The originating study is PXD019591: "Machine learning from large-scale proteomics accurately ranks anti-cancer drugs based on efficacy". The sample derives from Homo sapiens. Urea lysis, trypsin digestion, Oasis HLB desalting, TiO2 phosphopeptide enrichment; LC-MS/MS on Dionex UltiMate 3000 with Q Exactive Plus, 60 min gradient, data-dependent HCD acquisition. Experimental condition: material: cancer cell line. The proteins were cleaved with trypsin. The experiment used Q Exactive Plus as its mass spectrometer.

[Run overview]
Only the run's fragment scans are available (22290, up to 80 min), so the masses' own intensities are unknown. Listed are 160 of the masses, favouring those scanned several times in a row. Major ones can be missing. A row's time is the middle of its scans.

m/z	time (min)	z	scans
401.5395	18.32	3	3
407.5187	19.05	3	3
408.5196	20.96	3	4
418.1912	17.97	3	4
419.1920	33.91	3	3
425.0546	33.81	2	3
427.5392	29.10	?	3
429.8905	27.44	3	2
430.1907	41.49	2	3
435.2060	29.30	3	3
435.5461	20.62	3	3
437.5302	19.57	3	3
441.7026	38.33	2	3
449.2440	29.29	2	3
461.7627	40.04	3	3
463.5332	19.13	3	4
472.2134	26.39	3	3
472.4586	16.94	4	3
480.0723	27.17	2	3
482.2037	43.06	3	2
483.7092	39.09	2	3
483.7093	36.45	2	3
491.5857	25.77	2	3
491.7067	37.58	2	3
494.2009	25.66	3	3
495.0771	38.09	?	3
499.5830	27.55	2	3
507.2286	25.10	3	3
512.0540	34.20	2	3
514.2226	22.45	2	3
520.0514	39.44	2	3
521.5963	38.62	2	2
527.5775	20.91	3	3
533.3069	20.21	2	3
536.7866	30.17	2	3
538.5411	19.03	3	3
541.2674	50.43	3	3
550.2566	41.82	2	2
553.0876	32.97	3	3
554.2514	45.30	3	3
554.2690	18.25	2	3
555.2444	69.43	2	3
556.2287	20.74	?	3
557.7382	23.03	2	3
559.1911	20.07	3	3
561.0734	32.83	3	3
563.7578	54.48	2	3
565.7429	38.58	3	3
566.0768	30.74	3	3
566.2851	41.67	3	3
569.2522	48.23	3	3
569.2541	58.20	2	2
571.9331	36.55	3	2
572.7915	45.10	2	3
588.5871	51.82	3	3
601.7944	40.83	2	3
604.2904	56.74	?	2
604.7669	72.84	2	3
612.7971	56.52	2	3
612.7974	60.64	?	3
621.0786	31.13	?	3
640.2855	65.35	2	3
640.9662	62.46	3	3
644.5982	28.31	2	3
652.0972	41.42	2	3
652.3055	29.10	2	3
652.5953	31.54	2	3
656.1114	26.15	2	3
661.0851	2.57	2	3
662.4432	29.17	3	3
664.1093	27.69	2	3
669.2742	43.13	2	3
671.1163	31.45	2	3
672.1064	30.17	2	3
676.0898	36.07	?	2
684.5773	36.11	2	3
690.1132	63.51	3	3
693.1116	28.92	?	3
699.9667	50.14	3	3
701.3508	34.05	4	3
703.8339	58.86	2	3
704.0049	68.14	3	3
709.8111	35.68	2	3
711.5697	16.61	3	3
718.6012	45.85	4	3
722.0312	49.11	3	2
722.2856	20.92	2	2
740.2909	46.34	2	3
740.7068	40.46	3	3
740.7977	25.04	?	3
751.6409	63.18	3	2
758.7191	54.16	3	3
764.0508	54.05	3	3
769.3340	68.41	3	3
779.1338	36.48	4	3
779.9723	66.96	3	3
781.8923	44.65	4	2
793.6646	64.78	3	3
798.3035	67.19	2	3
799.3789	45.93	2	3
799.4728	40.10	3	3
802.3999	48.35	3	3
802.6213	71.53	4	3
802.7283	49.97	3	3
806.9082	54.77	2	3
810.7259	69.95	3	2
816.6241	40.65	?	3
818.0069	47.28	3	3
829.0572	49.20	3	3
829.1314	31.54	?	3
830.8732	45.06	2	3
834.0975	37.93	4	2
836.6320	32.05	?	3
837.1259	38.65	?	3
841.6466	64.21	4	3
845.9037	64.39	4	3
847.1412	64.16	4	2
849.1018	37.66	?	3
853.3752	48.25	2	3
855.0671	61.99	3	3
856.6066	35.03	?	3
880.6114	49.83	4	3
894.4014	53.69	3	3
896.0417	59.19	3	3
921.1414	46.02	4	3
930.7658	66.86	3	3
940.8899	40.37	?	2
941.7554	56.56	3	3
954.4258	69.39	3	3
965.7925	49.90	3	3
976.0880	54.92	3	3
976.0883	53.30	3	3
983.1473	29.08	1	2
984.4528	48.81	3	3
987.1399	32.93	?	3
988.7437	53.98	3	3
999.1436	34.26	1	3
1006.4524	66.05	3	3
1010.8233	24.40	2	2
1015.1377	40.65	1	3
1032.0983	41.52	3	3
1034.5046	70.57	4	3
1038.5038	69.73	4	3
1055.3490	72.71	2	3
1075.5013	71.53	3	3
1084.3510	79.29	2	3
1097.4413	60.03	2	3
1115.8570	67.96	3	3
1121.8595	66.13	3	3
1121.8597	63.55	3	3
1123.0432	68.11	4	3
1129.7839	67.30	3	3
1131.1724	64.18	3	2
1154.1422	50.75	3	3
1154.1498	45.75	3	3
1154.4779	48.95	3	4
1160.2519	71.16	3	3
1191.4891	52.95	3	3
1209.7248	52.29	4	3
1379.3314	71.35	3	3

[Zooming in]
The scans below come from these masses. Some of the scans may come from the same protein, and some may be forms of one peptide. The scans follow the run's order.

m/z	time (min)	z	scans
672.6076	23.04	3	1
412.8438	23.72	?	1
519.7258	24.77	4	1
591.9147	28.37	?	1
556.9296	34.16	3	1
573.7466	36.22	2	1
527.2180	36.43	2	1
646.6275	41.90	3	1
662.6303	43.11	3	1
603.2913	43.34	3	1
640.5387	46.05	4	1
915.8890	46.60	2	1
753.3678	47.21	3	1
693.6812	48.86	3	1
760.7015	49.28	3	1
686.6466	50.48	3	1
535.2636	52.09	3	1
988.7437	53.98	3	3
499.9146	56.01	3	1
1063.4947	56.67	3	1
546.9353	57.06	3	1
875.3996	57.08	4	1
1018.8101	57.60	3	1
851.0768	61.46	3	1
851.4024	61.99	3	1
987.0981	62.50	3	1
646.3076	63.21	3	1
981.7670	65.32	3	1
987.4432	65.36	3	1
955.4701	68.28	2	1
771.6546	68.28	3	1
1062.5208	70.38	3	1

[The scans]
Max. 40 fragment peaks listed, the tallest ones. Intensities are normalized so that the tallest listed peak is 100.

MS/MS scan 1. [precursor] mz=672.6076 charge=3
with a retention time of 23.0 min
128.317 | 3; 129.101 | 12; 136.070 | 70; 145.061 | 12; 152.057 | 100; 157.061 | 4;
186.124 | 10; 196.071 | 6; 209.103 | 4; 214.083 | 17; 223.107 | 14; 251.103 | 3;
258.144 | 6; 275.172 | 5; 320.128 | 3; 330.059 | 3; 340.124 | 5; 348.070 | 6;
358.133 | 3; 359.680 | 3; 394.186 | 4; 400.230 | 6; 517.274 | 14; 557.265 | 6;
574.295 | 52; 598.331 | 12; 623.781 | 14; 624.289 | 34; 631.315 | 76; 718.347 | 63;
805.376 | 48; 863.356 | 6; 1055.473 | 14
Call: GSSGS[Phospho]PAHAESYSSGGGGQQK
Match probability: 65%
Could also be: GSS[Phospho]GSPAHAESYSSGGGGQQK (confidence 20%); something unlisted (confidence 15%)
The peaks do not settle the modification site.
Source protein: Fos-related antigen 2 (FOSL2, P15408)
Peak identities for the first candidate:
- 631.315: y7
- 718.347: y8
- 574.295: y6
- 805.376: y9
- 214.083: b3-H2O
- 223.107: internal-SY-CO
- 1055.473: y11
- 517.274: y5
- 129.101: y1-H2O
- 145.061: b2
- 557.265: y6-NH3
- 863.356: b10-H3PO4
- 258.144: y2-NH3
- 275.172: y2
- 209.103: internal-AH
- 394.186: y9-H2O^2
- 358.133: b5-H3PO4
- 359.680: y8^2
- 251.103: internal-SY

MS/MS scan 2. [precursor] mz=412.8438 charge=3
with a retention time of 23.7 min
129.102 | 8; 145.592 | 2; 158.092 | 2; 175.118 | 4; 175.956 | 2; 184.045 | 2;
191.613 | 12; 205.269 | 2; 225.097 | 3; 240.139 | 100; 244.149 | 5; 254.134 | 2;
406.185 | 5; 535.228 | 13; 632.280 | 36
Call: RSPS[Phospho]PPEAC[Carbamidomethyl]R
Match probability: 60%
Could also be: RS[Phospho]PSPPEAC[Carbamidomethyl]R (confidence 30%)
The peaks do not settle the modification site.
Source protein: Interferon regulatory factor 8 (IRF8, Q02556)
Peak identities for the first candidate:
- 632.280: y5
- 535.228: y4
- 406.185: y3
- 175.118: y1
- 254.134: b5-H3PO4^2
- 158.092: y1-NH3

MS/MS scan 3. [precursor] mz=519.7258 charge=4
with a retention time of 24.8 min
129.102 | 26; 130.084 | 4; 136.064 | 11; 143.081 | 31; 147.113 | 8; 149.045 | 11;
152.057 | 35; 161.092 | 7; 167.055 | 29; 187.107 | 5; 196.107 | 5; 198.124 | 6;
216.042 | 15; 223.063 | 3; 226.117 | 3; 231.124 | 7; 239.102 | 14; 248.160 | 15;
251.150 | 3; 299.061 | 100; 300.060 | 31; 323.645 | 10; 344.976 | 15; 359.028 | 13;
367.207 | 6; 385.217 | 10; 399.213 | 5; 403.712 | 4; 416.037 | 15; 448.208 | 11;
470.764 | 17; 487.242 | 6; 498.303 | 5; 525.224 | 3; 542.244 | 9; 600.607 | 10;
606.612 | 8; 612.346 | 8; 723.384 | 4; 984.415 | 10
Call: TSS[Phospho]KHKEDVY[Phospho]ENLHTK
Match probability: 40%
Could also be: TS[Phospho]SKHKEDVY[Phospho]ENLHTK (confidence 30%); T[Phospho]SSKHKEDVY[Phospho]ENLHTK (confidence 15%)
The peaks do not settle the modification site.
Source protein: Tyrosine-protein phosphatase non-receptor type 6 (PTPN6, P29350)
Peak identities for the first candidate:
- 129.102: y1-H2O
- 248.160: y2
- 216.042: Y(ph) immonium
- 385.217: y3
- 984.415: y7
- 542.244: y8^2
- 612.346: y5
- 147.113: y1
- 161.092: a2
- 367.207: y3-H2O
- 498.303: y4
- 130.084: y1-NH3
- 723.384: y6-H2O

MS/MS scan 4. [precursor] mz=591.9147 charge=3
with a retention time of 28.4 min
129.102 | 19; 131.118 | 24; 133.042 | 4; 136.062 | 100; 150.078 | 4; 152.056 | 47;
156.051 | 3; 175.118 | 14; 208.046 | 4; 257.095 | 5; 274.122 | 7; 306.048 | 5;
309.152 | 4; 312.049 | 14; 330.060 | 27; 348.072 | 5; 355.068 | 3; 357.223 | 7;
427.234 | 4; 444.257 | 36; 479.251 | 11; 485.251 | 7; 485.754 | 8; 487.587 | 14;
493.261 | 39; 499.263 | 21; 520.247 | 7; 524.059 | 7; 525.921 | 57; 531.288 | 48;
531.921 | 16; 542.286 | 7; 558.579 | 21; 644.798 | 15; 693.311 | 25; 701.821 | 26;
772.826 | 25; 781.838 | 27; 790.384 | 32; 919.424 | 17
Call: LC[Carbamidomethyl]NGS[Phospho]DKEC[Carbamidomethyl]VSPTAR
Match probability: 99%
Could also be: none close
Source protein: Oxysterol-binding protein-related protein 5 (OSBPL5, Q9H0X9)
Peak identities:
- 531.288: y5
- 444.257: y4
- 790.384: y7
- 781.838: y14-H3PO4^2
- 701.821: y13-H3PO4^2
- 919.424: y8
- 644.798: y12-H3PO4^2
- 175.118: y1
- 274.122: b2
- 427.234: y4-NH3
- 133.042: C(cam) immonium

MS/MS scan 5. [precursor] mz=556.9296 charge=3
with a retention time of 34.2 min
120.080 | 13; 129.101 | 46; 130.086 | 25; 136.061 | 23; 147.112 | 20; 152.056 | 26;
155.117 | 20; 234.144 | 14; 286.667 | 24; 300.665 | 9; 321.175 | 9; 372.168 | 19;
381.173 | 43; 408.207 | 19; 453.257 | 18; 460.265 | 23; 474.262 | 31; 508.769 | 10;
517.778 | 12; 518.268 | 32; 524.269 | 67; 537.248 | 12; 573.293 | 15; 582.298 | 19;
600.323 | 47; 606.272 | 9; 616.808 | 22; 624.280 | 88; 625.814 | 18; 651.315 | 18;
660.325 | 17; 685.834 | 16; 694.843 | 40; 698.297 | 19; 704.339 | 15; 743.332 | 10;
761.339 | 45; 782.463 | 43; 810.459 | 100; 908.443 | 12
Call: S[Phospho]INRFPLHSESSSK
Match probability: 99%
Could also be: none close
Source protein: XIAP-associated factor 1 (XAF1, Q6GPH4)
Peak identities:
- 810.459: b7-H3PO4
- 624.280: y6
- 524.269: precursor-H3PO4^3
- 600.323: b5-H3PO4
- 129.101: y1-H2O
- 761.339: y7
- 381.173: y7^2
- 694.843: y12^2
- 474.262: b8-H3PO4^2
- 130.086: y1-NH3
- 147.112: y1
- 582.298: b10-H3PO4^2
- 408.207: y4
- 372.168: y7-H2O^2
- 698.297: b5
- 625.814: b11-H3PO4^2
- 453.257: b4-H3PO4
- 685.834: y12-H2O^2
- 234.144: y2
- 120.080: F immonium
- 908.443: b7
- 537.248: y5
- 517.778: b9-H3PO4^2
- 743.332: y7-H2O
- 606.272: y6-H2O
- 300.665: b5-H3PO4^2
- 321.175: y3

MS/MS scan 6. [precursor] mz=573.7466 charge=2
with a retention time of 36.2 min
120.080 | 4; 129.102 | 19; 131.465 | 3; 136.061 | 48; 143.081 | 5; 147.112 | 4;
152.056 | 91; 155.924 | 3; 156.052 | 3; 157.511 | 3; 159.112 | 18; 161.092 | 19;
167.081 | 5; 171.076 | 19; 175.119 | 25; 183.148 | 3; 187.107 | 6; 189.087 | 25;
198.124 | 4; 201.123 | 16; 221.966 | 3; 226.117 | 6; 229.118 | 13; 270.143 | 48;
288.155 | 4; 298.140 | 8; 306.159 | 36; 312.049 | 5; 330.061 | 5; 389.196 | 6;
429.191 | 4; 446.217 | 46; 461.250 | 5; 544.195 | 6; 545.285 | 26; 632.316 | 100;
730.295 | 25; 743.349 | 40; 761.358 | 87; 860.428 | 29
Call: TSVESVGT[Phospho]MR
Match probability: 99%
Could also be: none close
Source protein: Serine/threonine-protein kinase 3 (STK3, Q13188)
Peak identities:
- 632.316: y6-H3PO4
- 761.358: y7-H3PO4
- 270.143: b3-H2O
- 446.217: y4-H3PO4
- 743.349: b8-H3PO4
- 306.159: y2
- 860.428: y8-H3PO4
- 545.285: y5-H3PO4
- 730.295: y6
- 175.119: y1
- 189.087: b2
- 171.076: b2-H2O
- 161.092: a2
- 159.112: internal-SV-CO
- 201.123: internal-VE-CO
- 229.118: internal-VE
- 389.196: y3-H3PO4
- 187.107: internal-SV
- 544.195: y4
- 288.155: b3

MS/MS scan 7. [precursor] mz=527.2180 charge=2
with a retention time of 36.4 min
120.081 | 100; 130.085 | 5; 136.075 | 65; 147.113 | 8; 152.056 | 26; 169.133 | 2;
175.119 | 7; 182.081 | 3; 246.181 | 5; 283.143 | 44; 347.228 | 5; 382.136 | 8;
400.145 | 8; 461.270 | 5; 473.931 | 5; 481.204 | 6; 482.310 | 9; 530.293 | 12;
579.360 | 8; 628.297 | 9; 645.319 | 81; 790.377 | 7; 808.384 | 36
Call: FYDS[Phospho]NTVK
Match probability: 95%
Could also be: none close
Source protein: Serine/threonine-protein kinase PAK 2 (PAK2, Q13177)
Peak identities:
- 120.081: F immonium
- 645.319: y6-H3PO4
- 136.075: Y immonium
- 283.143: a2
- 808.384: y7-H3PO4
- 530.293: y5-H3PO4
- 147.113: y1
- 130.085: y1-NH3
- 246.181: y2
- 461.270: y4
- 347.228: y3

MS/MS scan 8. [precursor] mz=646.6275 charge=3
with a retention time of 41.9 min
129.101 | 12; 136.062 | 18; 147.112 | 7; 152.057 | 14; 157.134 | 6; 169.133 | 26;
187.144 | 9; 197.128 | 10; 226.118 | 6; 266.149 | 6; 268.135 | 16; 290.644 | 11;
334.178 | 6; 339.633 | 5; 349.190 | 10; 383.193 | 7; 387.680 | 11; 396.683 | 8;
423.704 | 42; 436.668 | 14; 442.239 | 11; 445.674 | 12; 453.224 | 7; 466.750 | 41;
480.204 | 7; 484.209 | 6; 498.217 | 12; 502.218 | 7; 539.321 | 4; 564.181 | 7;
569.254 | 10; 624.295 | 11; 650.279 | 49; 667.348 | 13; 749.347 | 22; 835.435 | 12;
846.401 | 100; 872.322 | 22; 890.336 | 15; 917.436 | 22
Call: EERS[Phospho]PQTLAPVGEDAMK
Match probability: 85%
Could also be: EERSPQT[Phospho]LAPVGEDAMK (confidence 5%)
The peaks do not settle the modification site.
Source protein: Symplekin (SYMPK, Q92797)
Peak identities for the first candidate:
- 846.401: y8
- 650.279: y6
- 423.704: y8^2
- 169.133: internal-PV-CO
- 917.436: y9
- 749.347: y7
- 890.336: b7-H2O
- 129.101: y1-H2O
- 445.674: b7-H2O^2
- 498.217: internal-PVGED
- 569.254: internal-PVGEDA
- 349.190: y3
- 197.128: internal-PV
- 502.218: b8-H2O^2
- 147.112: y1
- 383.193: internal-PVGE
- 564.181: b4-H2O
- 226.118: internal-PQ
- 484.209: b4-H3PO4

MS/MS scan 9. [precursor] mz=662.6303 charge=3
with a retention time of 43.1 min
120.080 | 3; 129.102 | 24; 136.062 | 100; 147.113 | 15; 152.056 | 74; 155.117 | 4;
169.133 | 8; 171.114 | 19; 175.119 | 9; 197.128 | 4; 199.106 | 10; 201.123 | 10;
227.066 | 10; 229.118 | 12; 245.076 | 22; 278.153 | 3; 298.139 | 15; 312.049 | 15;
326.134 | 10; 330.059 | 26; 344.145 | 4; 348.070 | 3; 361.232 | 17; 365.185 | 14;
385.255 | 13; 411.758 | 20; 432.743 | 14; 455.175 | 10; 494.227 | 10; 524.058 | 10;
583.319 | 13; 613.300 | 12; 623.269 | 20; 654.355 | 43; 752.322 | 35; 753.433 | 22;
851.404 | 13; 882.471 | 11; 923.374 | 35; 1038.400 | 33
Call: TPVKLES[Phospho]IDGNEEESMK
Match probability: 90%
Could also be: T[Phospho]PVKLESIDGNEEESMK (confidence 10%)
The peaks do not settle the modification site.
Source protein: Gem-associated protein 5 (GEMIN5, Q8TEQ6)
Peak identities for the first candidate:
- 923.374: y8
- 1038.400: y9
- 129.102: y1-H2O
- 623.269: y5
- 171.114: a2
- 147.113: y1
- 365.185: y3
- 199.106: b2
- 494.227: y4
- 278.153: y2

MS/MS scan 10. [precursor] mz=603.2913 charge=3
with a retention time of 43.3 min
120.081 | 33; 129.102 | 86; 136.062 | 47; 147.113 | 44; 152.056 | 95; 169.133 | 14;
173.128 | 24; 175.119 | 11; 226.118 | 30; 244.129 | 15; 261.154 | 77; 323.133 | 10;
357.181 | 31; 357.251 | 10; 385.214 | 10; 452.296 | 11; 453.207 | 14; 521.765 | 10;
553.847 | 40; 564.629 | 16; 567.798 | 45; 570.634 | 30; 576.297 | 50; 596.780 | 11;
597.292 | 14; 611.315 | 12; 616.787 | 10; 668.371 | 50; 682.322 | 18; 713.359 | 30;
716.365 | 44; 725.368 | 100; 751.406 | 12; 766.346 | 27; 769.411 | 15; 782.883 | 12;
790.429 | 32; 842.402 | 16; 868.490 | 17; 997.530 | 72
Call: LRLS[Phospho]TDTVEHSLDNK
Match probability: 80%
Could also be: LRLST[Phospho]DTVEHSLDNK (confidence 15%)
The peaks do not settle the modification site.
Source protein: Caspase-2 (CASP2, P42575)
Peak identities for the first candidate:
- 725.368: b13-H3PO4^2
- 129.102: y1-H2O
- 261.154: y2
- 997.530: b9-H3PO4
- 576.297: y5
- 668.371: b6-H3PO4
- 567.798: b10-H3PO4^2
- 147.113: y1
- 357.181: y6^2
- 570.634: precursor-H3PO4^3
- 713.359: y6
- 766.346: b6
- 868.490: b8-H3PO4
- 842.402: y7
- 244.129: y2-NH3
- 769.411: b7-H3PO4
- 597.292: precursor-H2O^3
- 453.207: internal-VEHS
- 611.315: b11-H3PO4^2
- 452.296: b4-H3PO4
- 521.765: y9^2
- 385.214: b7-H3PO4^2
- 616.787: b10^2

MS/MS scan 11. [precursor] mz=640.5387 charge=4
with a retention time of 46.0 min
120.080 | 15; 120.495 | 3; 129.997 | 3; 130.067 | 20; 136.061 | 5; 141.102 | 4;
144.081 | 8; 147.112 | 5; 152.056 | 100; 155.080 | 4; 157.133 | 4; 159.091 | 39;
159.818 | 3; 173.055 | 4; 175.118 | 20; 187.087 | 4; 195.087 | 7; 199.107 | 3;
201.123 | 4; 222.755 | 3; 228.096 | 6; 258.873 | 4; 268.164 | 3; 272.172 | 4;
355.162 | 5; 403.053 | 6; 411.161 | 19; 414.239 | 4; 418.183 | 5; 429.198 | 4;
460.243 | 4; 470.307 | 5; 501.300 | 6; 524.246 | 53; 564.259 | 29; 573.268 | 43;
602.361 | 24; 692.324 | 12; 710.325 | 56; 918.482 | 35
Call: HGTDLWIDNM[Oxidation]SSAVPNHS[Phospho]PEKK
Match probability: 85%
Could also be: something unlisted (confidence 15%)
Source protein: ADP-ribosylation factor GTPase-activating protein 2 (ARFGAP2, Q8N6H7)
Peak identities:
- 710.325: b6
- 524.246: b5
- 159.091: W immonium
- 918.482: y8-H3PO4
- 411.161: b4
- 692.324: b6-H2O
- 195.087: b2
- 501.300: y4
- 147.112: y1
- 268.164: internal-AVP

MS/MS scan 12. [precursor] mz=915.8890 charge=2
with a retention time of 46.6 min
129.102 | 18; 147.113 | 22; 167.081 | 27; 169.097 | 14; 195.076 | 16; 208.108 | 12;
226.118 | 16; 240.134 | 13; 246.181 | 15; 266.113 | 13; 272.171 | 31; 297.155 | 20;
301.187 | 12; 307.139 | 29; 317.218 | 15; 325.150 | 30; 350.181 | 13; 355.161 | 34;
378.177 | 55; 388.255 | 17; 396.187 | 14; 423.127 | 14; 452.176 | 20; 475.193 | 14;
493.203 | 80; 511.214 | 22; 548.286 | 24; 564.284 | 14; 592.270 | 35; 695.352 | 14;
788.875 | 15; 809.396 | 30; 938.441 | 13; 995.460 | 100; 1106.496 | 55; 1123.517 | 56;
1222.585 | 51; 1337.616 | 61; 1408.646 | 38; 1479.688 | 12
Call: SS[Phospho]PAADVQGENFC[Carbamidomethyl]AAVK
Match probability: 90%
Could also be: S[Phospho]SPAADVQGENFC[Carbamidomethyl]AAVK (confidence 10%)
The peaks do not settle the modification site.
Source protein: Leukocyte immunoglobulin-like receptor subfamily B member 4 (LILRB4, Q8NHJ6)
Peak identities for the first candidate:
- 995.460: y9
- 1337.616: y12
- 1123.517: y10
- 1106.496: y10-NH3
- 1222.585: y11
- 1408.646: y13
- 355.161: internal-PAAD
- 809.396: y7
- 325.150: b4-H3PO4
- 548.286: y5
- 511.214: b6-H3PO4
- 147.113: y1
- 129.102: y1-H2O
- 388.255: y4
- 788.875: y15^2
- 246.181: y2
- 317.218: y3
- 169.097: internal-PA
- 396.187: b5-H3PO4
- 695.352: y6
- 423.127: b4
- 240.134: internal-PAA
- 938.441: y8
- 1479.688: y14

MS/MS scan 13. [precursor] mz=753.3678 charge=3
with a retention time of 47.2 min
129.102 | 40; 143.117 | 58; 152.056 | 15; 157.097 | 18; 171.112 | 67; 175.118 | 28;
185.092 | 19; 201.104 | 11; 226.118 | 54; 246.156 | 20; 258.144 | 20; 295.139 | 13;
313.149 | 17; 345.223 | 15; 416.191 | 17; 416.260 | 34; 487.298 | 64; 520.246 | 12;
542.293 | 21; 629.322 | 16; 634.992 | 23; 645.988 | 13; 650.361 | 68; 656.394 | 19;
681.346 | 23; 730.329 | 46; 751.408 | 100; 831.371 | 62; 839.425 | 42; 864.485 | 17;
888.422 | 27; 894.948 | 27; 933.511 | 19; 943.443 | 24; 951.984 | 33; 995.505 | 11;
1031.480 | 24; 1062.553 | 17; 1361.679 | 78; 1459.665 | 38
Call: AVSPQSTKPMAES[Phospho]ITYAAVAR
Match probability: 99%
Could also be: none close
Source protein: Leukocyte-associated immunoglobulin-like receptor 1 (LAIR1, Q6GTX8)
Peak identities:
- 751.408: y7
- 1361.679: y13-H3PO4
- 650.361: y6
- 171.112: b2
- 487.298: y5
- 143.117: a2
- 226.118: internal-PQ
- 730.329: y13^2
- 839.425: y16-H3PO4^2
- 1459.665: y13
- 416.260: y4
- 951.984: y18-H3PO4^2
- 175.118: y1
- 888.422: y16^2
- 1031.480: y9
- 943.443: y17-H2O^2
- 681.346: y13-H3PO4^2
- 542.293: internal-PQSTK
- 246.156: y2
- 258.144: b3
- 185.092: internal-SP
- 933.511: y9-H3PO4
- 157.097: internal-SP-CO
- 1062.553: y10-H3PO4
- 864.485: y8
- 313.149: internal-SPQ
- 345.223: y3
- 295.139: internal-SPQ-H2O
- 995.505: y19-H3PO4^2

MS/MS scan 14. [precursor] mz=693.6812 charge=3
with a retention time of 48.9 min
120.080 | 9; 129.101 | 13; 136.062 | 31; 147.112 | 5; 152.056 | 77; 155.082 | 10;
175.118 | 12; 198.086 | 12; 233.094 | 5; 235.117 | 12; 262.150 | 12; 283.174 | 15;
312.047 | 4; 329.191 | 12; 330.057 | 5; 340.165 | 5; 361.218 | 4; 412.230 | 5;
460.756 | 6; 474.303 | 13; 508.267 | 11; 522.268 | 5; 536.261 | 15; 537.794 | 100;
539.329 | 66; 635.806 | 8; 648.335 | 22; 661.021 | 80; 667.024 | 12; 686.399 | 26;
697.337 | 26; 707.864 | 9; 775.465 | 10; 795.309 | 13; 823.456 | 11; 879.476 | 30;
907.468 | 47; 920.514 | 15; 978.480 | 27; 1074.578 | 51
Call: RGAS[Phospho]QASGPLPGPHFPLPGR
Match probability: 55%
Could also be: RGASQAS[Phospho]GPLPGPHFPLPGR (confidence 35%)
The peaks do not settle the modification site.
Source protein: Thyroid receptor-interacting protein 6 (TRIP6, Q15654)
Peak identities for the first candidate:
- 537.794: y10^2
- 661.021: precursor-H3PO4^3
- 539.329: y5
- 1074.578: y10
- 907.468: b10-H3PO4
- 697.337: b8-H3PO4
- 686.399: y6
- 648.335: b14-H3PO4^2
- 536.261: internal-PGPHF
- 920.514: y8
- 795.309: b8
- 235.117: internal-PH
- 175.118: y1
- 329.191: y3
- 823.456: y7
- 155.082: internal-GP
- 120.080: F immonium
- 460.756: y8^2
- 412.230: y7^2

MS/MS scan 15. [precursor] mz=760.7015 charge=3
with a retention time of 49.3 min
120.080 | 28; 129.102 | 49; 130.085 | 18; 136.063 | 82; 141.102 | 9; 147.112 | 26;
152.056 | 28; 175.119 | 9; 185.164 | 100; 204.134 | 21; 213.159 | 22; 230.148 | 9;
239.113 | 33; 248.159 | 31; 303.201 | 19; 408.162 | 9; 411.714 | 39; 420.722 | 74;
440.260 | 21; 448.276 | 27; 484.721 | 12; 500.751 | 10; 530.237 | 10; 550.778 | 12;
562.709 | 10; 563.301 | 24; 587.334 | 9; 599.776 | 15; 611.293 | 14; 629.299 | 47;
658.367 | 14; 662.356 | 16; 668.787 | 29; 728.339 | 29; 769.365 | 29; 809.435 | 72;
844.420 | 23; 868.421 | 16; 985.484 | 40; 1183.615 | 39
Call: LVSNHS[Phospho]LHETSSVFVDSLTK
Match probability: 50%
Could also be: LVS[Phospho]NHSLHETSSVFVDSLTK (confidence 40%)
The peaks do not settle the modification site.
Source protein: Filamin-A (FLNA, P21333)
Peak identities for the first candidate:
- 185.164: a2
- 809.435: y7
- 129.102: y1-H2O
- 985.484: y18-H3PO4^2
- 1183.615: y11
- 248.159: y2
- 120.080: F immonium
- 448.276: y4
- 147.112: y1
- 563.301: y5
- 213.159: b2
- 130.085: y1-NH3
- 484.721: b8^2
- 550.778: b10-H3PO4^2
- 230.148: y2-H2O

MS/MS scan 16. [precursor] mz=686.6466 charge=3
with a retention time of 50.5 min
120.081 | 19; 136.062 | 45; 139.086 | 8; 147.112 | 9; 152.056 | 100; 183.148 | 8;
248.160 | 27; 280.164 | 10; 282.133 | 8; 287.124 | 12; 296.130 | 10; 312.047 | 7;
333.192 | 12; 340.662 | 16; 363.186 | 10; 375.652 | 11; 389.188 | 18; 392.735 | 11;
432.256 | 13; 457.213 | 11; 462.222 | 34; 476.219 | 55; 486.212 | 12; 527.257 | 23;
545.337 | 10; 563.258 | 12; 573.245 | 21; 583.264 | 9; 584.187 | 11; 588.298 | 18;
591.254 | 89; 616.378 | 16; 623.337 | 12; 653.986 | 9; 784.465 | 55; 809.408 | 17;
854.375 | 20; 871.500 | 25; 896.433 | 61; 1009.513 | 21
Call: REM[Oxidation]ASPPS[Phospho]PLSGEFLDTK
Match probability: 99%
Could also be: none close
Source protein: Leukocyte immunoglobulin-like receptor subfamily B member 4 (LILRB4, Q8NHJ6) (or a close relative)
Peak identities:
- 591.254: b5
- 896.433: y8
- 476.219: b9-H3PO4^2
- 248.160: y2
- 527.257: b5-CH4SO
- 573.245: b5-H2O
- 1009.513: y9
- 854.375: b8-H3PO4
- 120.081: F immonium
- 588.298: y11-H3PO4^2
- 809.408: y7
- 486.212: b4-H2O
- 287.124: b5-H2O^2
- 623.337: y5
- 563.258: a5
- 363.186: y3
- 296.130: b5^2
- 653.986: precursor-H3PO4^3
- 147.112: y1

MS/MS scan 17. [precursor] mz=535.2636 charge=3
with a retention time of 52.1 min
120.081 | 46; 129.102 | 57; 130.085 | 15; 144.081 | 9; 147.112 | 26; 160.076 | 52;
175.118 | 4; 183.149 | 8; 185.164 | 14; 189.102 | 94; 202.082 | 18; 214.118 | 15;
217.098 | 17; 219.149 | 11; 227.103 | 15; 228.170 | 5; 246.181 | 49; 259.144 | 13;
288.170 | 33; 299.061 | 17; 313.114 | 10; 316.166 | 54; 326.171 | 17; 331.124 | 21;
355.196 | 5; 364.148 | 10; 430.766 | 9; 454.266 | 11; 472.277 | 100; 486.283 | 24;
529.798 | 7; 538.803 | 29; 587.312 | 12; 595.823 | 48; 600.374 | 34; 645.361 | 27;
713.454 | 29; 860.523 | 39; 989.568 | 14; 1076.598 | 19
Call: S[Phospho]FVNSEFLKPEVK
Match probability: 99%
Could also be: none close
Source protein: Isoform Beta-II of Protein kinase C beta type (PRKCB, P05771-2)
Peak identities:
- 472.277: y4
- 129.102: y1-H2O
- 316.166: b3-H3PO4
- 246.181: y2
- 595.823: y10^2
- 120.081: F immonium
- 860.523: y7
- 600.374: y5
- 538.803: y9^2
- 713.454: y6
- 645.361: y11^2
- 147.112: y1
- 486.283: y8-H2O^2
- 331.124: internal-NSE
- 1076.598: y9
- 202.082: internal-NS
- 217.098: b2-H3PO4
- 326.171: internal-PEV
- 130.085: y1-NH3
- 227.103: internal-PE
- 214.118: internal-VN
- 989.568: y8
- 587.312: y10-NH3^2
- 454.266: y4-H2O
- 364.148: internal-SEF
- 313.114: internal-NSE-H2O
- 430.766: y7^2
- 529.798: y9-H2O^2
- 355.196: internal-KPE
- 228.170: y2-H2O

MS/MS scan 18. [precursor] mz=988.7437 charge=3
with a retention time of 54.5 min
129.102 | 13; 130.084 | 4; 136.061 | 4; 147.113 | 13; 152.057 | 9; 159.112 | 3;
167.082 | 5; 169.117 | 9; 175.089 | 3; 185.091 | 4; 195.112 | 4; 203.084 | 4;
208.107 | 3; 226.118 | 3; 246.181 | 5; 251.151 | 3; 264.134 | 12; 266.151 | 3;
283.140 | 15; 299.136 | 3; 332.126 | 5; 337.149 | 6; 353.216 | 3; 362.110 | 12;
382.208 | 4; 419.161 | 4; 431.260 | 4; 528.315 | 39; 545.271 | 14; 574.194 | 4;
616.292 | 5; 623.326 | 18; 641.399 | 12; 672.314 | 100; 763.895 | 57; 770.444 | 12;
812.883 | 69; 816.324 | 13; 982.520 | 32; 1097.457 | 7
Call: MAESPC[Carbamidomethyl]S[Phospho]PSGQQPPSPPS[Phospho]PDELPANVK
Match probability: 75%
Could also be: MAESPC[Carbamidomethyl]SPS[Phospho]GQQPPSPPS[Phospho]PDELPANVK (confidence 10%); MAES[Phospho]PC[Carbamidomethyl]SPSGQQPPSPPS[Phospho]PDELPANVK (confidence 5%)
The peaks do not settle the modification site.
Source protein: Protein scribble homolog (SCRIB, Q14160)
Peak identities for the first candidate:
- 672.314: y12^2
- 812.883: y15^2
- 763.895: y15-H3PO4^2
- 528.315: y5
- 982.520: y9
- 623.326: y12-H3PO4^2
- 283.140: internal-PAN
- 147.113: y1
- 129.102: y1-H2O
- 770.444: y7
- 362.110: internal-PPS[Phospho]
- 641.399: y6
- 167.082: internal-SP-H2O
- 246.181: y2
- 332.126: b3
- 185.091: internal-SP
- 130.084: y1-NH3
- 203.084: b2
- 574.194: internal-PPS[Phospho]PD
- 419.161: b4
- 382.208: internal-PANV
- 431.260: y4
- 195.112: internal-PP
- 175.089: a2
- 226.118: internal-QP

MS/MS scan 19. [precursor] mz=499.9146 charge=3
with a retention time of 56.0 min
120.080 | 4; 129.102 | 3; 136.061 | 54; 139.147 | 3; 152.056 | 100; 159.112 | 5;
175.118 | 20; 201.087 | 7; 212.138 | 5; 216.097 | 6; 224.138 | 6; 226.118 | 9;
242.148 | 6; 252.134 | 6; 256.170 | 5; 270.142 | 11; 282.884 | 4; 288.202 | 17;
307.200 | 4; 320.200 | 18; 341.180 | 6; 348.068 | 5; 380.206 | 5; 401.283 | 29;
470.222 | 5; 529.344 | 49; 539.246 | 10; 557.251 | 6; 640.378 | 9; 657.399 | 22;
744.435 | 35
Call: S[Phospho]TVAESVSQQILR
Match probability: 65%
Could also be: ST[Phospho]VAESVSQQILR (confidence 30%)
The peaks do not settle the modification site.
Source protein: Active regulator of SIRT1 (RPS19BP1, Q86WX3)
Peak identities for the first candidate:
- 529.344: y4
- 744.435: y6
- 401.283: y3
- 657.399: y5
- 175.118: y1
- 288.202: y2
- 270.142: b3-H3PO4
- 640.378: y5-NH3
- 201.087: internal-AE
- 557.251: b6-H3PO4
- 216.097: internal-SQ
- 242.148: internal-QI
- 341.180: b4-H3PO4
- 470.222: b5-H3PO4

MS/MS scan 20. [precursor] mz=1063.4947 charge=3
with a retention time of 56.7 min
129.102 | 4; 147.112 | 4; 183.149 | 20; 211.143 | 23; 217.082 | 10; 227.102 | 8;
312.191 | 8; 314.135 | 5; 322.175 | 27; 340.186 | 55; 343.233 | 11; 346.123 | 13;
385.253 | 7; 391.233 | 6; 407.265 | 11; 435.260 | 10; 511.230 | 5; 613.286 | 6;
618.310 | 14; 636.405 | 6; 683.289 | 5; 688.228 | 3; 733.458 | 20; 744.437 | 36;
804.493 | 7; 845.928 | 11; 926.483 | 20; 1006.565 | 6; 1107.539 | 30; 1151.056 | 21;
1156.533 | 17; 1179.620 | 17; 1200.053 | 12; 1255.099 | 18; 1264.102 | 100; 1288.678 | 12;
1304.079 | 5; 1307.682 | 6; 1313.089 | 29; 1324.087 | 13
Call: [Gln->pyro-Glu]-QLPLEPESPSGQVGPRPAPPQEES[Phospho]PSSEAK
Match probability: 90%
Could also be: none close
Source protein: MAP7 domain-containing protein 1 (MAP7D1, Q3KQU3)
Peak identities:
- 1264.102: y25-H3PO4^2
- 340.186: internal-PLE
- 1107.539: y22-H3PO4^2
- 1313.089: y25^2
- 322.175: b3
- 211.143: internal-LP
- 1151.056: y23-H3PO4^2
- 183.149: internal-LP-CO
- 1156.533: y22^2
- 618.310: y6
- 1200.053: y23^2
- 407.265: a4
- 435.260: b4
- 217.082: internal-ES
- 227.102: internal-EP
- 314.135: internal-PES
- 683.289: y12^2
- 1304.079: y25-H2O^2
- 129.102: y1-H2O
- 147.112: y1

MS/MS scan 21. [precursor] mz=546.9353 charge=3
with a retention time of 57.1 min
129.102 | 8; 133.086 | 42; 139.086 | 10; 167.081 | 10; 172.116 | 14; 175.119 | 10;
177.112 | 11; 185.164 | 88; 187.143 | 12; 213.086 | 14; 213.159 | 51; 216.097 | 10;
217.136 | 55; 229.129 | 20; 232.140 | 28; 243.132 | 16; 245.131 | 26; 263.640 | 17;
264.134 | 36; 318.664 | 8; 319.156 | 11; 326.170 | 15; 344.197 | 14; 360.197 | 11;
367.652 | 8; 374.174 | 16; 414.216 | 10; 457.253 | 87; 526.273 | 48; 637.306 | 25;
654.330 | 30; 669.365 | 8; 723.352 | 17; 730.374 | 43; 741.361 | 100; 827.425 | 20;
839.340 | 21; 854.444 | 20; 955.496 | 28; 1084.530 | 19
Call: LVMLETLSQS[Phospho]PQGR
Match probability: 99%
Could also be: none close
Source protein: Poly(rC)-binding protein 1 (PCBP1, Q15365)
Peak identities:
- 741.361: y7-H3PO4
- 185.164: a2
- 457.253: y4
- 217.136: internal-ML-CO
- 213.159: b2
- 526.273: y5-H3PO4
- 654.330: y6-H3PO4
- 232.140: y2
- 955.496: y9-H3PO4
- 245.131: internal-ML
- 839.340: y7
- 229.129: y4^2
- 854.444: y8-H3PO4
- 1084.530: y10-H3PO4
- 263.640: y5-H3PO4^2
- 374.174: internal-MLE
- 243.132: internal-LE
- 344.197: b3
- 360.197: y3
- 216.097: internal-SQ
- 175.119: y1
- 367.652: y6-H2O^2
- 669.365: b6-H2O

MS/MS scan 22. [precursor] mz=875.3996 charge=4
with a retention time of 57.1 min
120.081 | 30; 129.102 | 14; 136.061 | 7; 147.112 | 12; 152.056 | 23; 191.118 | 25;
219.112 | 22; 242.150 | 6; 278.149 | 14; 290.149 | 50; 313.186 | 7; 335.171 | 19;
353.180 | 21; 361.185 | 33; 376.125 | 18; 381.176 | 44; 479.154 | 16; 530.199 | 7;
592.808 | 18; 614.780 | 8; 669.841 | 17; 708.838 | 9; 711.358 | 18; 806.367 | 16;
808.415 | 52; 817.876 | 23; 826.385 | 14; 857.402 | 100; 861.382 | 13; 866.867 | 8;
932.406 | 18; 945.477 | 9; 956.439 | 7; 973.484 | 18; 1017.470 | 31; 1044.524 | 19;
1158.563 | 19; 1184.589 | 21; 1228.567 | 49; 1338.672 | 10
Call: AFAAVPTSHPPEDAPAQPPT[Phospho]PGPAAS[Phospho]PEQLSFR
Match probability: 30%
Could also be: AFAAVPTSHPPEDAPAQPPT[Phospho]PGPAASPEQLS[Phospho]FR (confidence 15%); AFAAVPTS[Phospho]HPPEDAPAQPPTPGPAAS[Phospho]PEQLSFR (confidence 5%); something unlisted (confidence 50%)
The peaks do not settle the modification site.
Source protein: Protein scribble homolog (SCRIB, Q14160), if the peptide is right
Peak identities for the first candidate:
- 857.402: y16-H3PO4^2
- 290.149: b3
- 1228.567: b25^2
- 361.185: b4
- 120.081: F immonium
- 191.118: a2
- 219.112: b2
- 1184.589: y11-H3PO4
- 376.125: internal-PPT[Phospho]
- 592.808: y11-H3PO4^2
- 669.841: y13-H3PO4^2
- 1338.672: y13-H3PO4
- 945.477: y8-H3PO4
- 530.199: internal-PPT[Phospho]PG
- 242.150: internal-QL

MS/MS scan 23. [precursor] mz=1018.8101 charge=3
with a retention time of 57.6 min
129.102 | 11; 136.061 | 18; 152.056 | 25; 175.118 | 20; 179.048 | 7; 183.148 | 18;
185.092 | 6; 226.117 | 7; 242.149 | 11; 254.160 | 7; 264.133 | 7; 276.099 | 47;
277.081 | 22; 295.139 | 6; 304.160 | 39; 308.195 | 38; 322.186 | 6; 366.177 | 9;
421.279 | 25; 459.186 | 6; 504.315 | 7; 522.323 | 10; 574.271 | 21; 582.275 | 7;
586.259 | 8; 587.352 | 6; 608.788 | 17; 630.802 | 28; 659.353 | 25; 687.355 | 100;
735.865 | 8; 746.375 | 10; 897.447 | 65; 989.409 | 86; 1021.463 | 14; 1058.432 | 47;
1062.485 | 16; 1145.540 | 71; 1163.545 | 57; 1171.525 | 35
Call: AHLDHIPDYTPPLLTTIS[Phospho]PEQESDER
Match probability: 90%
Could also be: none close
Source protein: CLK4-associating serine/arginine rich protein (CLASRP, Q8N2M8)
Peak identities:
- 687.355: b6
- 989.409: y8
- 1145.540: b10-H2O
- 897.447: y16-H3PO4^2
- 1163.545: b10
- 1058.432: y9-H3PO4
- 304.160: y2
- 308.195: internal-PPL
- 1171.525: y10-H3PO4
- 630.802: b11^2
- 421.279: internal-PPLL
- 574.271: b5
- 175.118: y1
- 1062.485: b9
- 522.323: internal-PPLLT
- 366.177: internal-HLD
- 735.865: b13^2
- 586.259: y10-H3PO4^2
- 582.275: b10^2
- 322.186: b3

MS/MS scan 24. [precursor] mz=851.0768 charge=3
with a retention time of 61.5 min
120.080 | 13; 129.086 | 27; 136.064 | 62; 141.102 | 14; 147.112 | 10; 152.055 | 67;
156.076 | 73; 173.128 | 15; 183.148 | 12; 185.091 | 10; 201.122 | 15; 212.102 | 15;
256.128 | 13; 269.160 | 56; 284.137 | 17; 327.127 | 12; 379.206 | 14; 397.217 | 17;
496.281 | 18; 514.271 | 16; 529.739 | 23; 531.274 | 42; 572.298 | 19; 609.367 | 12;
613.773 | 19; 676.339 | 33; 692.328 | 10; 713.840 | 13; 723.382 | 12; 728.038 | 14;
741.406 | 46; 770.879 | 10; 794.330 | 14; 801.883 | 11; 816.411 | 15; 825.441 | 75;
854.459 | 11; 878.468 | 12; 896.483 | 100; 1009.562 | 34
Call: EQS[Phospho]PSQHGKDPASLLASELVQLH
Match probability: 75%
Could also be: EQSPSQHGKDPAS[Phospho]LLASELVQLH (confidence 10%); EQSPS[Phospho]QHGKDPASLLASELVQLH (confidence 5%)
The peaks do not settle the modification site.
Source protein: Calmodulin-regulated spectrin-associated protein 1 (CAMSAP1, Q5T5Y3)
Peak identities for the first candidate:
- 896.483: y8
- 825.441: y7
- 156.076: y1
- 269.160: y2
- 1009.562: y9
- 496.281: y4
- 397.217: y3
- 379.206: y3-H2O
- 256.128: internal-PAS
- 609.367: y5
- 327.127: b3-H3PO4
- 878.468: y8-H2O

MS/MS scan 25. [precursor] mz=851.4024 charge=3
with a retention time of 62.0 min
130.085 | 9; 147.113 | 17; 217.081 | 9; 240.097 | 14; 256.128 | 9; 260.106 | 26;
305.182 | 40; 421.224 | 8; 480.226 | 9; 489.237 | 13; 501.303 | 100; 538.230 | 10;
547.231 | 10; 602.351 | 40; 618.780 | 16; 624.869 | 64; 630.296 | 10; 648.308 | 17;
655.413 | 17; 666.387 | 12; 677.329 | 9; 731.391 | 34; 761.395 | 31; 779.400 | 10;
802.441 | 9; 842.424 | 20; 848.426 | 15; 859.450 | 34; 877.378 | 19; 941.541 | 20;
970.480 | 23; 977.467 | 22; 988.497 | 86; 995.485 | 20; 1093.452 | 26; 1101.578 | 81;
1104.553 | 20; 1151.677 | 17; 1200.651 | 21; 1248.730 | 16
Call: SSVSHS[Phospho]VLSEMQVIEQETPVSAK
Match probability: 40%
Could also be: SS[Phospho]VSHSVLSEMQVIEQETPVSAK (confidence 25%); SSVS[Phospho]HSVLSEMQVIEQETPVSAK (confidence 15%); S[Phospho]SVSHSVLSEMQVIEQETPVSAK (confidence 10%)
The peaks do not settle the modification site.
Source protein: ADP-ribosylation factor GTPase-activating protein 2 (ARFGAP2, Q8N6H7)
Peak identities for the first candidate:
- 501.303: y5
- 988.497: y9
- 1101.578: y10
- 602.351: y6
- 305.182: y3
- 859.450: y8
- 731.391: y7
- 260.106: internal-MQ
- 1093.452: b10
- 970.480: y9-H2O
- 977.467: b18-H3PO4^2
- 1200.651: y11
- 842.424: y8-NH3
- 995.485: b10-H3PO4
- 877.378: b8
- 147.113: y1
- 779.400: b8-H3PO4
- 547.231: b10^2
- 538.230: b10-H2O^2
- 677.329: b13-H3PO4^2
- 256.128: b3-H2O
- 130.085: y1-NH3
- 217.081: internal-SE
- 480.226: b5-H2O
- 421.224: y8-H2O^2

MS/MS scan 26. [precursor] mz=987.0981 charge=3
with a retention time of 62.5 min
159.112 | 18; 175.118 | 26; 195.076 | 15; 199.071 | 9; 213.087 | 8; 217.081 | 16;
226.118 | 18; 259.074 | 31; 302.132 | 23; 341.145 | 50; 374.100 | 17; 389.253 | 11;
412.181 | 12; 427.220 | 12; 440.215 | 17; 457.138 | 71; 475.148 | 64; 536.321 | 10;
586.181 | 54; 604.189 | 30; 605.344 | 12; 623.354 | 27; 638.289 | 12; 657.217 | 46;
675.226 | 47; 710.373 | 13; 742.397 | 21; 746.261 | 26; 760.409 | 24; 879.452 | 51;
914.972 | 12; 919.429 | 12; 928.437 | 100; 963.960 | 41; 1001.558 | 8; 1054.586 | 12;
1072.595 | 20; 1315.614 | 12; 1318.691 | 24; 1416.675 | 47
Call: [Gln->pyro-Glu]-QM[Oxidation]DTEAAASEAPQDVT[Phospho]YAQLHSFTLR
Match probability: 65%
Could also be: [Gln->pyro-Glu]-QM[Oxidation]DTEAAASEAPQDVTYAQLHS[Phospho]FTLR (confidence 25%); [Gln->pyro-Glu]-QM[Oxidation]DTEAAASEAPQDVTY[Phospho]AQLHSFTLR (confidence 5%)
The peaks do not settle the modification site.
Source protein: Leukocyte immunoglobulin-like receptor subfamily B member 4 (LILRB4, Q8NHJ6)
Peak identities for the first candidate:
- 928.437: y15^2
- 457.138: b4-H2O
- 475.148: b4
- 586.181: b5-H2O
- 879.452: y15-H3PO4^2
- 341.145: internal-PQD
- 675.226: b6
- 1416.675: y11
- 657.217: b6-H2O
- 963.960: y16^2
- 259.074: b2
- 604.189: b5
- 623.354: y5
- 175.118: y1
- 746.261: b7
- 760.409: y6
- 1318.691: y11-H3PO4
- 302.132: internal-TEA
- 742.397: y6-H2O
- 1072.595: y9
- 226.118: internal-PQ
- 374.100: b3
- 440.215: internal-PQDV
- 217.081: internal-DT
- 195.076: b2-CH4SO
- 605.344: y5-H2O
- 1054.586: y9-H2O
- 914.972: y16-H3PO4^2
- 919.429: y15-H2O^2
- 412.181: internal-APQD
- 389.253: y3
- 536.321: y4
- 199.071: internal-DT-H2O
- 1001.558: y8

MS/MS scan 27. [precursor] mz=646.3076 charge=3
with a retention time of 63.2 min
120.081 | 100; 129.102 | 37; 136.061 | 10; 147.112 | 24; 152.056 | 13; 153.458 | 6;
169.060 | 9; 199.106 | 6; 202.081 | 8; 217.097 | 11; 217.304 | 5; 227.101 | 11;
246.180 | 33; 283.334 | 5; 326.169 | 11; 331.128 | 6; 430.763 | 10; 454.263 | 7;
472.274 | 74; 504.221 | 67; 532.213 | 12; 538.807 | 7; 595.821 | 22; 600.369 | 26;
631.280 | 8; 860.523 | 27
Against scan 17, this peptide measures about 333.13 Da heavier. Recurring here: that scan's y1, y2, y4, y5, y7, y7^2 and y10^2.
Call: EGFS[Phospho]FVNSEFLKPEVK
Match probability: 90%
Could also be: none close
Source protein: Isoform Beta-II of Protein kinase C beta type (PRKCB, P05771-2)
Peak identities:
- 120.081: F immonium
- 472.274: y4
- 129.102: y1-H2O
- 246.180: y2
- 860.523: y7
- 600.369: y5
- 147.112: y1
- 595.821: y10^2
- 227.101: internal-PE
- 326.169: internal-PEV
- 430.763: y7^2
- 169.060: b2-H2O
- 202.081: internal-NS
- 454.263: y4-H2O
- 199.106: internal-PE-CO

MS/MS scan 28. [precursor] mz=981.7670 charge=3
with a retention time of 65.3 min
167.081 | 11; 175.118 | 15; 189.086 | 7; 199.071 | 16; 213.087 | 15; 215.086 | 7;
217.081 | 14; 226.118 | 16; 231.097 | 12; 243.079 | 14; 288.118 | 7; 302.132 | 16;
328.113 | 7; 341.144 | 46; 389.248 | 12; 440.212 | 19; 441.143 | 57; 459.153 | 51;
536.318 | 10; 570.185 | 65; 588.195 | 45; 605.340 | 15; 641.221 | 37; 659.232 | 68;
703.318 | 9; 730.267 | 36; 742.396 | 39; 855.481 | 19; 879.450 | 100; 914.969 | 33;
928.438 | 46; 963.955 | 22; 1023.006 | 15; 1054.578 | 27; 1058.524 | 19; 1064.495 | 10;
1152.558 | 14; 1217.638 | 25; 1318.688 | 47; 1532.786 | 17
Call: [Gln->pyro-Glu]-QMDTEAAASEAPQDVTYAQLHS[Phospho]FTLR
Match probability: 99%
Could also be: none close
Source protein: Leukocyte immunoglobulin-like receptor subfamily B member 4 (LILRB4, Q8NHJ6)
Peak identities:
- 879.450: y15-H3PO4^2
- 659.232: b6
- 570.185: b5-H2O
- 441.143: b4-H2O
- 459.153: b4
- 1318.688: y11-H3PO4
- 928.438: y15^2
- 341.144: internal-PQD
- 588.195: b5
- 742.396: y6-H3PO4
- 641.221: b6-H2O
- 730.267: b7
- 914.969: y16-H3PO4^2
- 1054.578: y9-H3PO4
- 1217.638: y10-H3PO4
- 963.955: y16^2
- 440.212: internal-PQDV
- 855.481: y7-H3PO4
- 1058.524: y19-H3PO4^2
- 1532.786: y13-H3PO4
- 226.118: internal-PQ
- 199.071: internal-DT-H2O
- 302.132: internal-TEA
- 605.340: y5-H3PO4
- 175.118: y1
- 213.087: internal-TE-H2O
- 1023.006: y18-H3PO4^2
- 243.079: b2
- 217.081: internal-DT
- 1152.558: y9
- 231.097: internal-TE
- 389.248: y3
- 1064.495: y8-NH3
- 536.318: y4
- 703.318: y5
- 215.086: a2
- 288.118: internal-ASE
- 189.086: internal-DT-CO

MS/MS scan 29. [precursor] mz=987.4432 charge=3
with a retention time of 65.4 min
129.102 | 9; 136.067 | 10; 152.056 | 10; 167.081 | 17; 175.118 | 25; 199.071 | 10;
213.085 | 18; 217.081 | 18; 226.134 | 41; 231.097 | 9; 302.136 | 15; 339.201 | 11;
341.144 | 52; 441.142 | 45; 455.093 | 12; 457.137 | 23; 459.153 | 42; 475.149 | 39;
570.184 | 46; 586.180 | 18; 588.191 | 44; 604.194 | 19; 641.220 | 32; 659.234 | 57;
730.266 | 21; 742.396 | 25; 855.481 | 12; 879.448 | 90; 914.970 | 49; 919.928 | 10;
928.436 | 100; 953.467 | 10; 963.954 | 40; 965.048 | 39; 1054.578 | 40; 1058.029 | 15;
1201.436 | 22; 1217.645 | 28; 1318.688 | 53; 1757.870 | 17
Against scan 28, the neutral mass is about 17.03 Da heavier. Shared peaks include scan 28's y1, y15^2 and y16^2.
Call: QMDTEAAASEAPQDVTYAQLHS[Phospho]FTLR
Match probability: 75%
Could also be: QMDTEAAASEAPQDVTYAQLHSFT[Phospho]LR (confidence 15%)
The peaks do not settle the modification site.
Source protein: Leukocyte immunoglobulin-like receptor subfamily B member 4 (LILRB4, Q8NHJ6)
Peak identities for the first candidate:
- 928.436: y15^2
- 879.448: y15-H3PO4^2
- 659.234: b6-NH3
- 1318.688: y11-H3PO4
- 341.144: internal-PQD
- 914.970: y16-H3PO4^2
- 588.191: b5-NH3
- 459.153: b4-NH3
- 963.954: y16^2
- 1054.578: y9-H3PO4
- 1217.645: y10-H3PO4
- 175.118: y1
- 742.396: y6-H3PO4
- 730.266: b7-NH3
- 217.081: internal-DT
- 213.085: internal-TE-H2O
- 1757.870: y15-H3PO4
- 302.136: internal-TEA
- 855.481: y7-H3PO4
- 919.928: y15-NH3^2
- 199.071: internal-DT-H2O
- 953.467: y7
- 231.097: internal-TE

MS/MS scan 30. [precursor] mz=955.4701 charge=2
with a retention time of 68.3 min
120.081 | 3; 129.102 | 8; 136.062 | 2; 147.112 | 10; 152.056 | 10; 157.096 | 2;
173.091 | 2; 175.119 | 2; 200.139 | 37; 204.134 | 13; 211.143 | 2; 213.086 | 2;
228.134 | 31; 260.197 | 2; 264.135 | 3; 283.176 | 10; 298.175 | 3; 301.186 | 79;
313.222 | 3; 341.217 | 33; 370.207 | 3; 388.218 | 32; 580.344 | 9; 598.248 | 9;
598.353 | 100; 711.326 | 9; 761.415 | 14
Call: NLLLS[Phospho]GDNELYPLSPGK
Match probability: 99%
Could also be: none close
Source protein: Oxysterol-binding protein-related protein 5 (OSBPL5, Q9H0X9)
Peak identities:
- 598.353: y6
- 301.186: y3
- 200.139: a2
- 341.217: b3
- 388.218: y4
- 228.134: b2
- 761.415: y7
- 204.134: y2
- 147.112: y1
- 283.176: y3-H2O
- 580.344: b6-H3PO4
- 129.102: y1-H2O
- 298.175: internal-PLS
- 370.207: y4-H2O
- 313.222: a3
- 211.143: internal-PL

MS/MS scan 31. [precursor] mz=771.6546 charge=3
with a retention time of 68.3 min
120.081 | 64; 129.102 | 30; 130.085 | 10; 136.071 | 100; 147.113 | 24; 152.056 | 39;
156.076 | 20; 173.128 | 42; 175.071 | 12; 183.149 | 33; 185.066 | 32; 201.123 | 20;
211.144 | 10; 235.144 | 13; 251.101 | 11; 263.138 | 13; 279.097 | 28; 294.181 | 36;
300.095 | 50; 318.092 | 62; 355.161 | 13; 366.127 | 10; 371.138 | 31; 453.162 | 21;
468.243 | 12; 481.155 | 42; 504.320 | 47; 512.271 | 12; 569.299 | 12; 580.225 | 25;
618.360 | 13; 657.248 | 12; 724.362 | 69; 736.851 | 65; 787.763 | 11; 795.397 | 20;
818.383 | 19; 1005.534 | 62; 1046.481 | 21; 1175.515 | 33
Call: DSDYVYPSLES[Phospho]DEDNPIFK
Match probability: 90%
Could also be: DSDYVYPS[Phospho]LESDEDNPIFK (confidence 5%)
The peaks do not settle the modification site.
Source protein: Lysine-specific demethylase PHF2 (PHF2, O75151)
Peak identities for the first candidate:
- 736.851: y13-H3PO4^2
- 120.081: F immonium
- 318.092: b3
- 504.320: y4
- 481.155: b4
- 294.181: y2
- 1175.515: y10-H3PO4
- 129.102: y1-H2O
- 580.225: b5
- 147.113: y1
- 453.162: a4
- 1046.481: y9-H3PO4
- 818.383: y14-H3PO4^2
- 618.360: y5
- 175.071: a2
- 366.127: internal-SDY
- 130.085: y1-NH3

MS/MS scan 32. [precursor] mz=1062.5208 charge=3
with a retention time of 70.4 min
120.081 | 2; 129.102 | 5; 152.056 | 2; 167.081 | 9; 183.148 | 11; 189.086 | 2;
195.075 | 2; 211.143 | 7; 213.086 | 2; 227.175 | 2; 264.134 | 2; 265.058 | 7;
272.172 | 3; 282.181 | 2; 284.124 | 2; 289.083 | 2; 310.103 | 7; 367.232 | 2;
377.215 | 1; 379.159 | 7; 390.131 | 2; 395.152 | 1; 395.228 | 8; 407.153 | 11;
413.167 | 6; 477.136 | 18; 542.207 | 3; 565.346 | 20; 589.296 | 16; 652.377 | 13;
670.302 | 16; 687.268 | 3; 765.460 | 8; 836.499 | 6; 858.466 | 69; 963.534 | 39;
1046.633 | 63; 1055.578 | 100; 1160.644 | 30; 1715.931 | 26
Call: [Acetyl]-MDTPS[Phospho]PDPLPSPLPGEEEKPLALSPPVPR
Match probability: 90%
Could also be: none close
Source protein: Zinc finger protein 524 (ZNF524, Q96C55)
Peak identities:
- 1055.578: y20^2
- 858.466: y16^2
- 1046.633: y10
- 963.534: y18^2
- 1160.644: y22^2
- 1715.931: y16
- 565.346: y5
- 477.136: internal-PS[Phospho]PD
- 670.302: internal-PGEEEK
- 652.377: y6
- 183.148: internal-PL-CO
- 395.228: internal-PLPS
- 765.460: y7
- 211.143: internal-PL
- 265.058: internal-PS[Phospho]
- 413.167: internal-PGEE
- 836.499: y8
- 542.207: internal-PGEEE
- 687.268: internal-PS[Phospho]PDPL
- 272.172: y2
- 289.083: b2
- 213.086: internal-PD
- 390.131: b3
- 282.181: internal-PLA
- 284.124: internal-PGE

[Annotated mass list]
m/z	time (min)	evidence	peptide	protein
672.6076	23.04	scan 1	GSSGS[Phospho]PAHAESYSSGGGGQQK (site uncertain)	FOSL2
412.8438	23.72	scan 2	RSPS[Phospho]PPEAC[Carbamidomethyl]R (site uncertain)	IRF8
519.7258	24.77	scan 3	TSS[Phospho]KHKEDVY[Phospho]ENLHTK (site uncertain)	PTPN6
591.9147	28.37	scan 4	LC[Carbamidomethyl]NGS[Phospho]DKEC[Carbamidomethyl]VSPTAR	OSBPL5
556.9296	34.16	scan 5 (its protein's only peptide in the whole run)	S[Phospho]INRFPLHSESSSK	XAF1 (rests on one peptide)
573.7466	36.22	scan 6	TSVESVGT[Phospho]MR	STK3
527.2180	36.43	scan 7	FYDS[Phospho]NTVK	PAK2
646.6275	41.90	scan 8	EERS[Phospho]PQTLAPVGEDAMK (site uncertain)	SYMPK
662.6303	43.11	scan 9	TPVKLES[Phospho]IDGNEEESMK (site uncertain)	GEMIN5
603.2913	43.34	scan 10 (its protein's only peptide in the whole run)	LRLS[Phospho]TDTVEHSLDNK (site uncertain)	CASP2 (rests on one peptide)
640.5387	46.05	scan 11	HGTDLWIDNM[Oxidation]SSAVPNHS[Phospho]PEKK	ARFGAP2
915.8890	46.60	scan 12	SS[Phospho]PAADVQGENFC[Carbamidomethyl]AAVK (site uncertain)	LILRB4
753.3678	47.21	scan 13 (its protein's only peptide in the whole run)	AVSPQSTKPMAES[Phospho]ITYAAVAR	LAIR1 (rests on one peptide)
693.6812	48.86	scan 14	RGAS[Phospho]QASGPLPGPHFPLPGR (site uncertain)	TRIP6
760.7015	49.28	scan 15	LVSNHS[Phospho]LHETSSVFVDSLTK (site uncertain)	FLNA
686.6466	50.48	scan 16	REM[Oxidation]ASPPS[Phospho]PLSGEFLDTK	LILRB4 (or a close relative)
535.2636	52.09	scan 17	S[Phospho]FVNSEFLKPEVK	PRKCB
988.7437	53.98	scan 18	MAESPC[Carbamidomethyl]S[Phospho]PSGQQPPSPPS[Phospho]PDELPANVK (site uncertain)	SCRIB
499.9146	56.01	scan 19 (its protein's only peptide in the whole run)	S[Phospho]TVAESVSQQILR (site uncertain)	RPS19BP1 (rests on one peptide)
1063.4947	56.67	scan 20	[Gln->pyro-Glu]-QLPLEPESPSGQVGPRPAPPQEES[Phospho]PSSEAK	MAP7D1
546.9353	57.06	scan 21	LVMLETLSQS[Phospho]PQGR	PCBP1
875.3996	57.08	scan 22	AFAAVPTSHPPEDAPAQPPT[Phospho]PGPAAS[Phospho]PEQLSFR (only a guess)	SCRIB, if the peptide is right
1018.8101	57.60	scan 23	AHLDHIPDYTPPLLTTIS[Phospho]PEQESDER	CLASRP
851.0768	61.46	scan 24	EQS[Phospho]PSQHGKDPASLLASELVQLH (site uncertain)	CAMSAP1
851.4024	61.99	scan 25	SSVSHS[Phospho]VLSEMQVIEQETPVSAK (site uncertain)	ARFGAP2
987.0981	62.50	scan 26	[Gln->pyro-Glu]-QM[Oxidation]DTEAAASEAPQDVT[Phospho]YAQLHSFTLR (site uncertain)	LILRB4
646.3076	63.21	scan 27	EGFS[Phospho]FVNSEFLKPEVK	PRKCB
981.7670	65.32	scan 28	[Gln->pyro-Glu]-QMDTEAAASEAPQDVTYAQLHS[Phospho]FTLR	LILRB4
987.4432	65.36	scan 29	QMDTEAAASEAPQDVTYAQLHS[Phospho]FTLR (site uncertain)	LILRB4
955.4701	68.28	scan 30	NLLLS[Phospho]GDNELYPLSPGK	OSBPL5
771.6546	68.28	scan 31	DSDYVYPSLES[Phospho]DEDNPIFK (site uncertain)	PHF2
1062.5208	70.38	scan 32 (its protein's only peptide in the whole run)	[Acetyl]-MDTPS[Phospho]PDPLPSPLPGEEEKPLALSPPVPR	ZNF524 (rests on one peptide)

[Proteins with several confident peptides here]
- Scans 4 and 30: 2 peptides of Oxysterol-binding protein-related protein 5 (OSBPL5, Q9H0X9). These scans cover residues 31-47 and 78-92 of its 879 residues.
- Scans 11 and 25: 2 peptides of ADP-ribosylation factor GTPase-activating protein 2 (ARFGAP2, Q8N6H7). These scans cover residues 129-150 and 314-336 of its 521 residues.
- Scans 12, 16, 26, 28 and 29: 3 peptides of Leukocyte immunoglobulin-like receptor subfamily B member 4 (LILRB4, Q8NHJ6). These scans cover residues 318-334, 370-387 and 396-421 of its 448 residues. 1 of the peptides could also come from a close relative.
- Scans 17 and 27: 2 peptides of Isoform Beta-II of Protein kinase C beta type (PRKCB, P05771-2). These scans cover residues 657-672 of its 673 residues.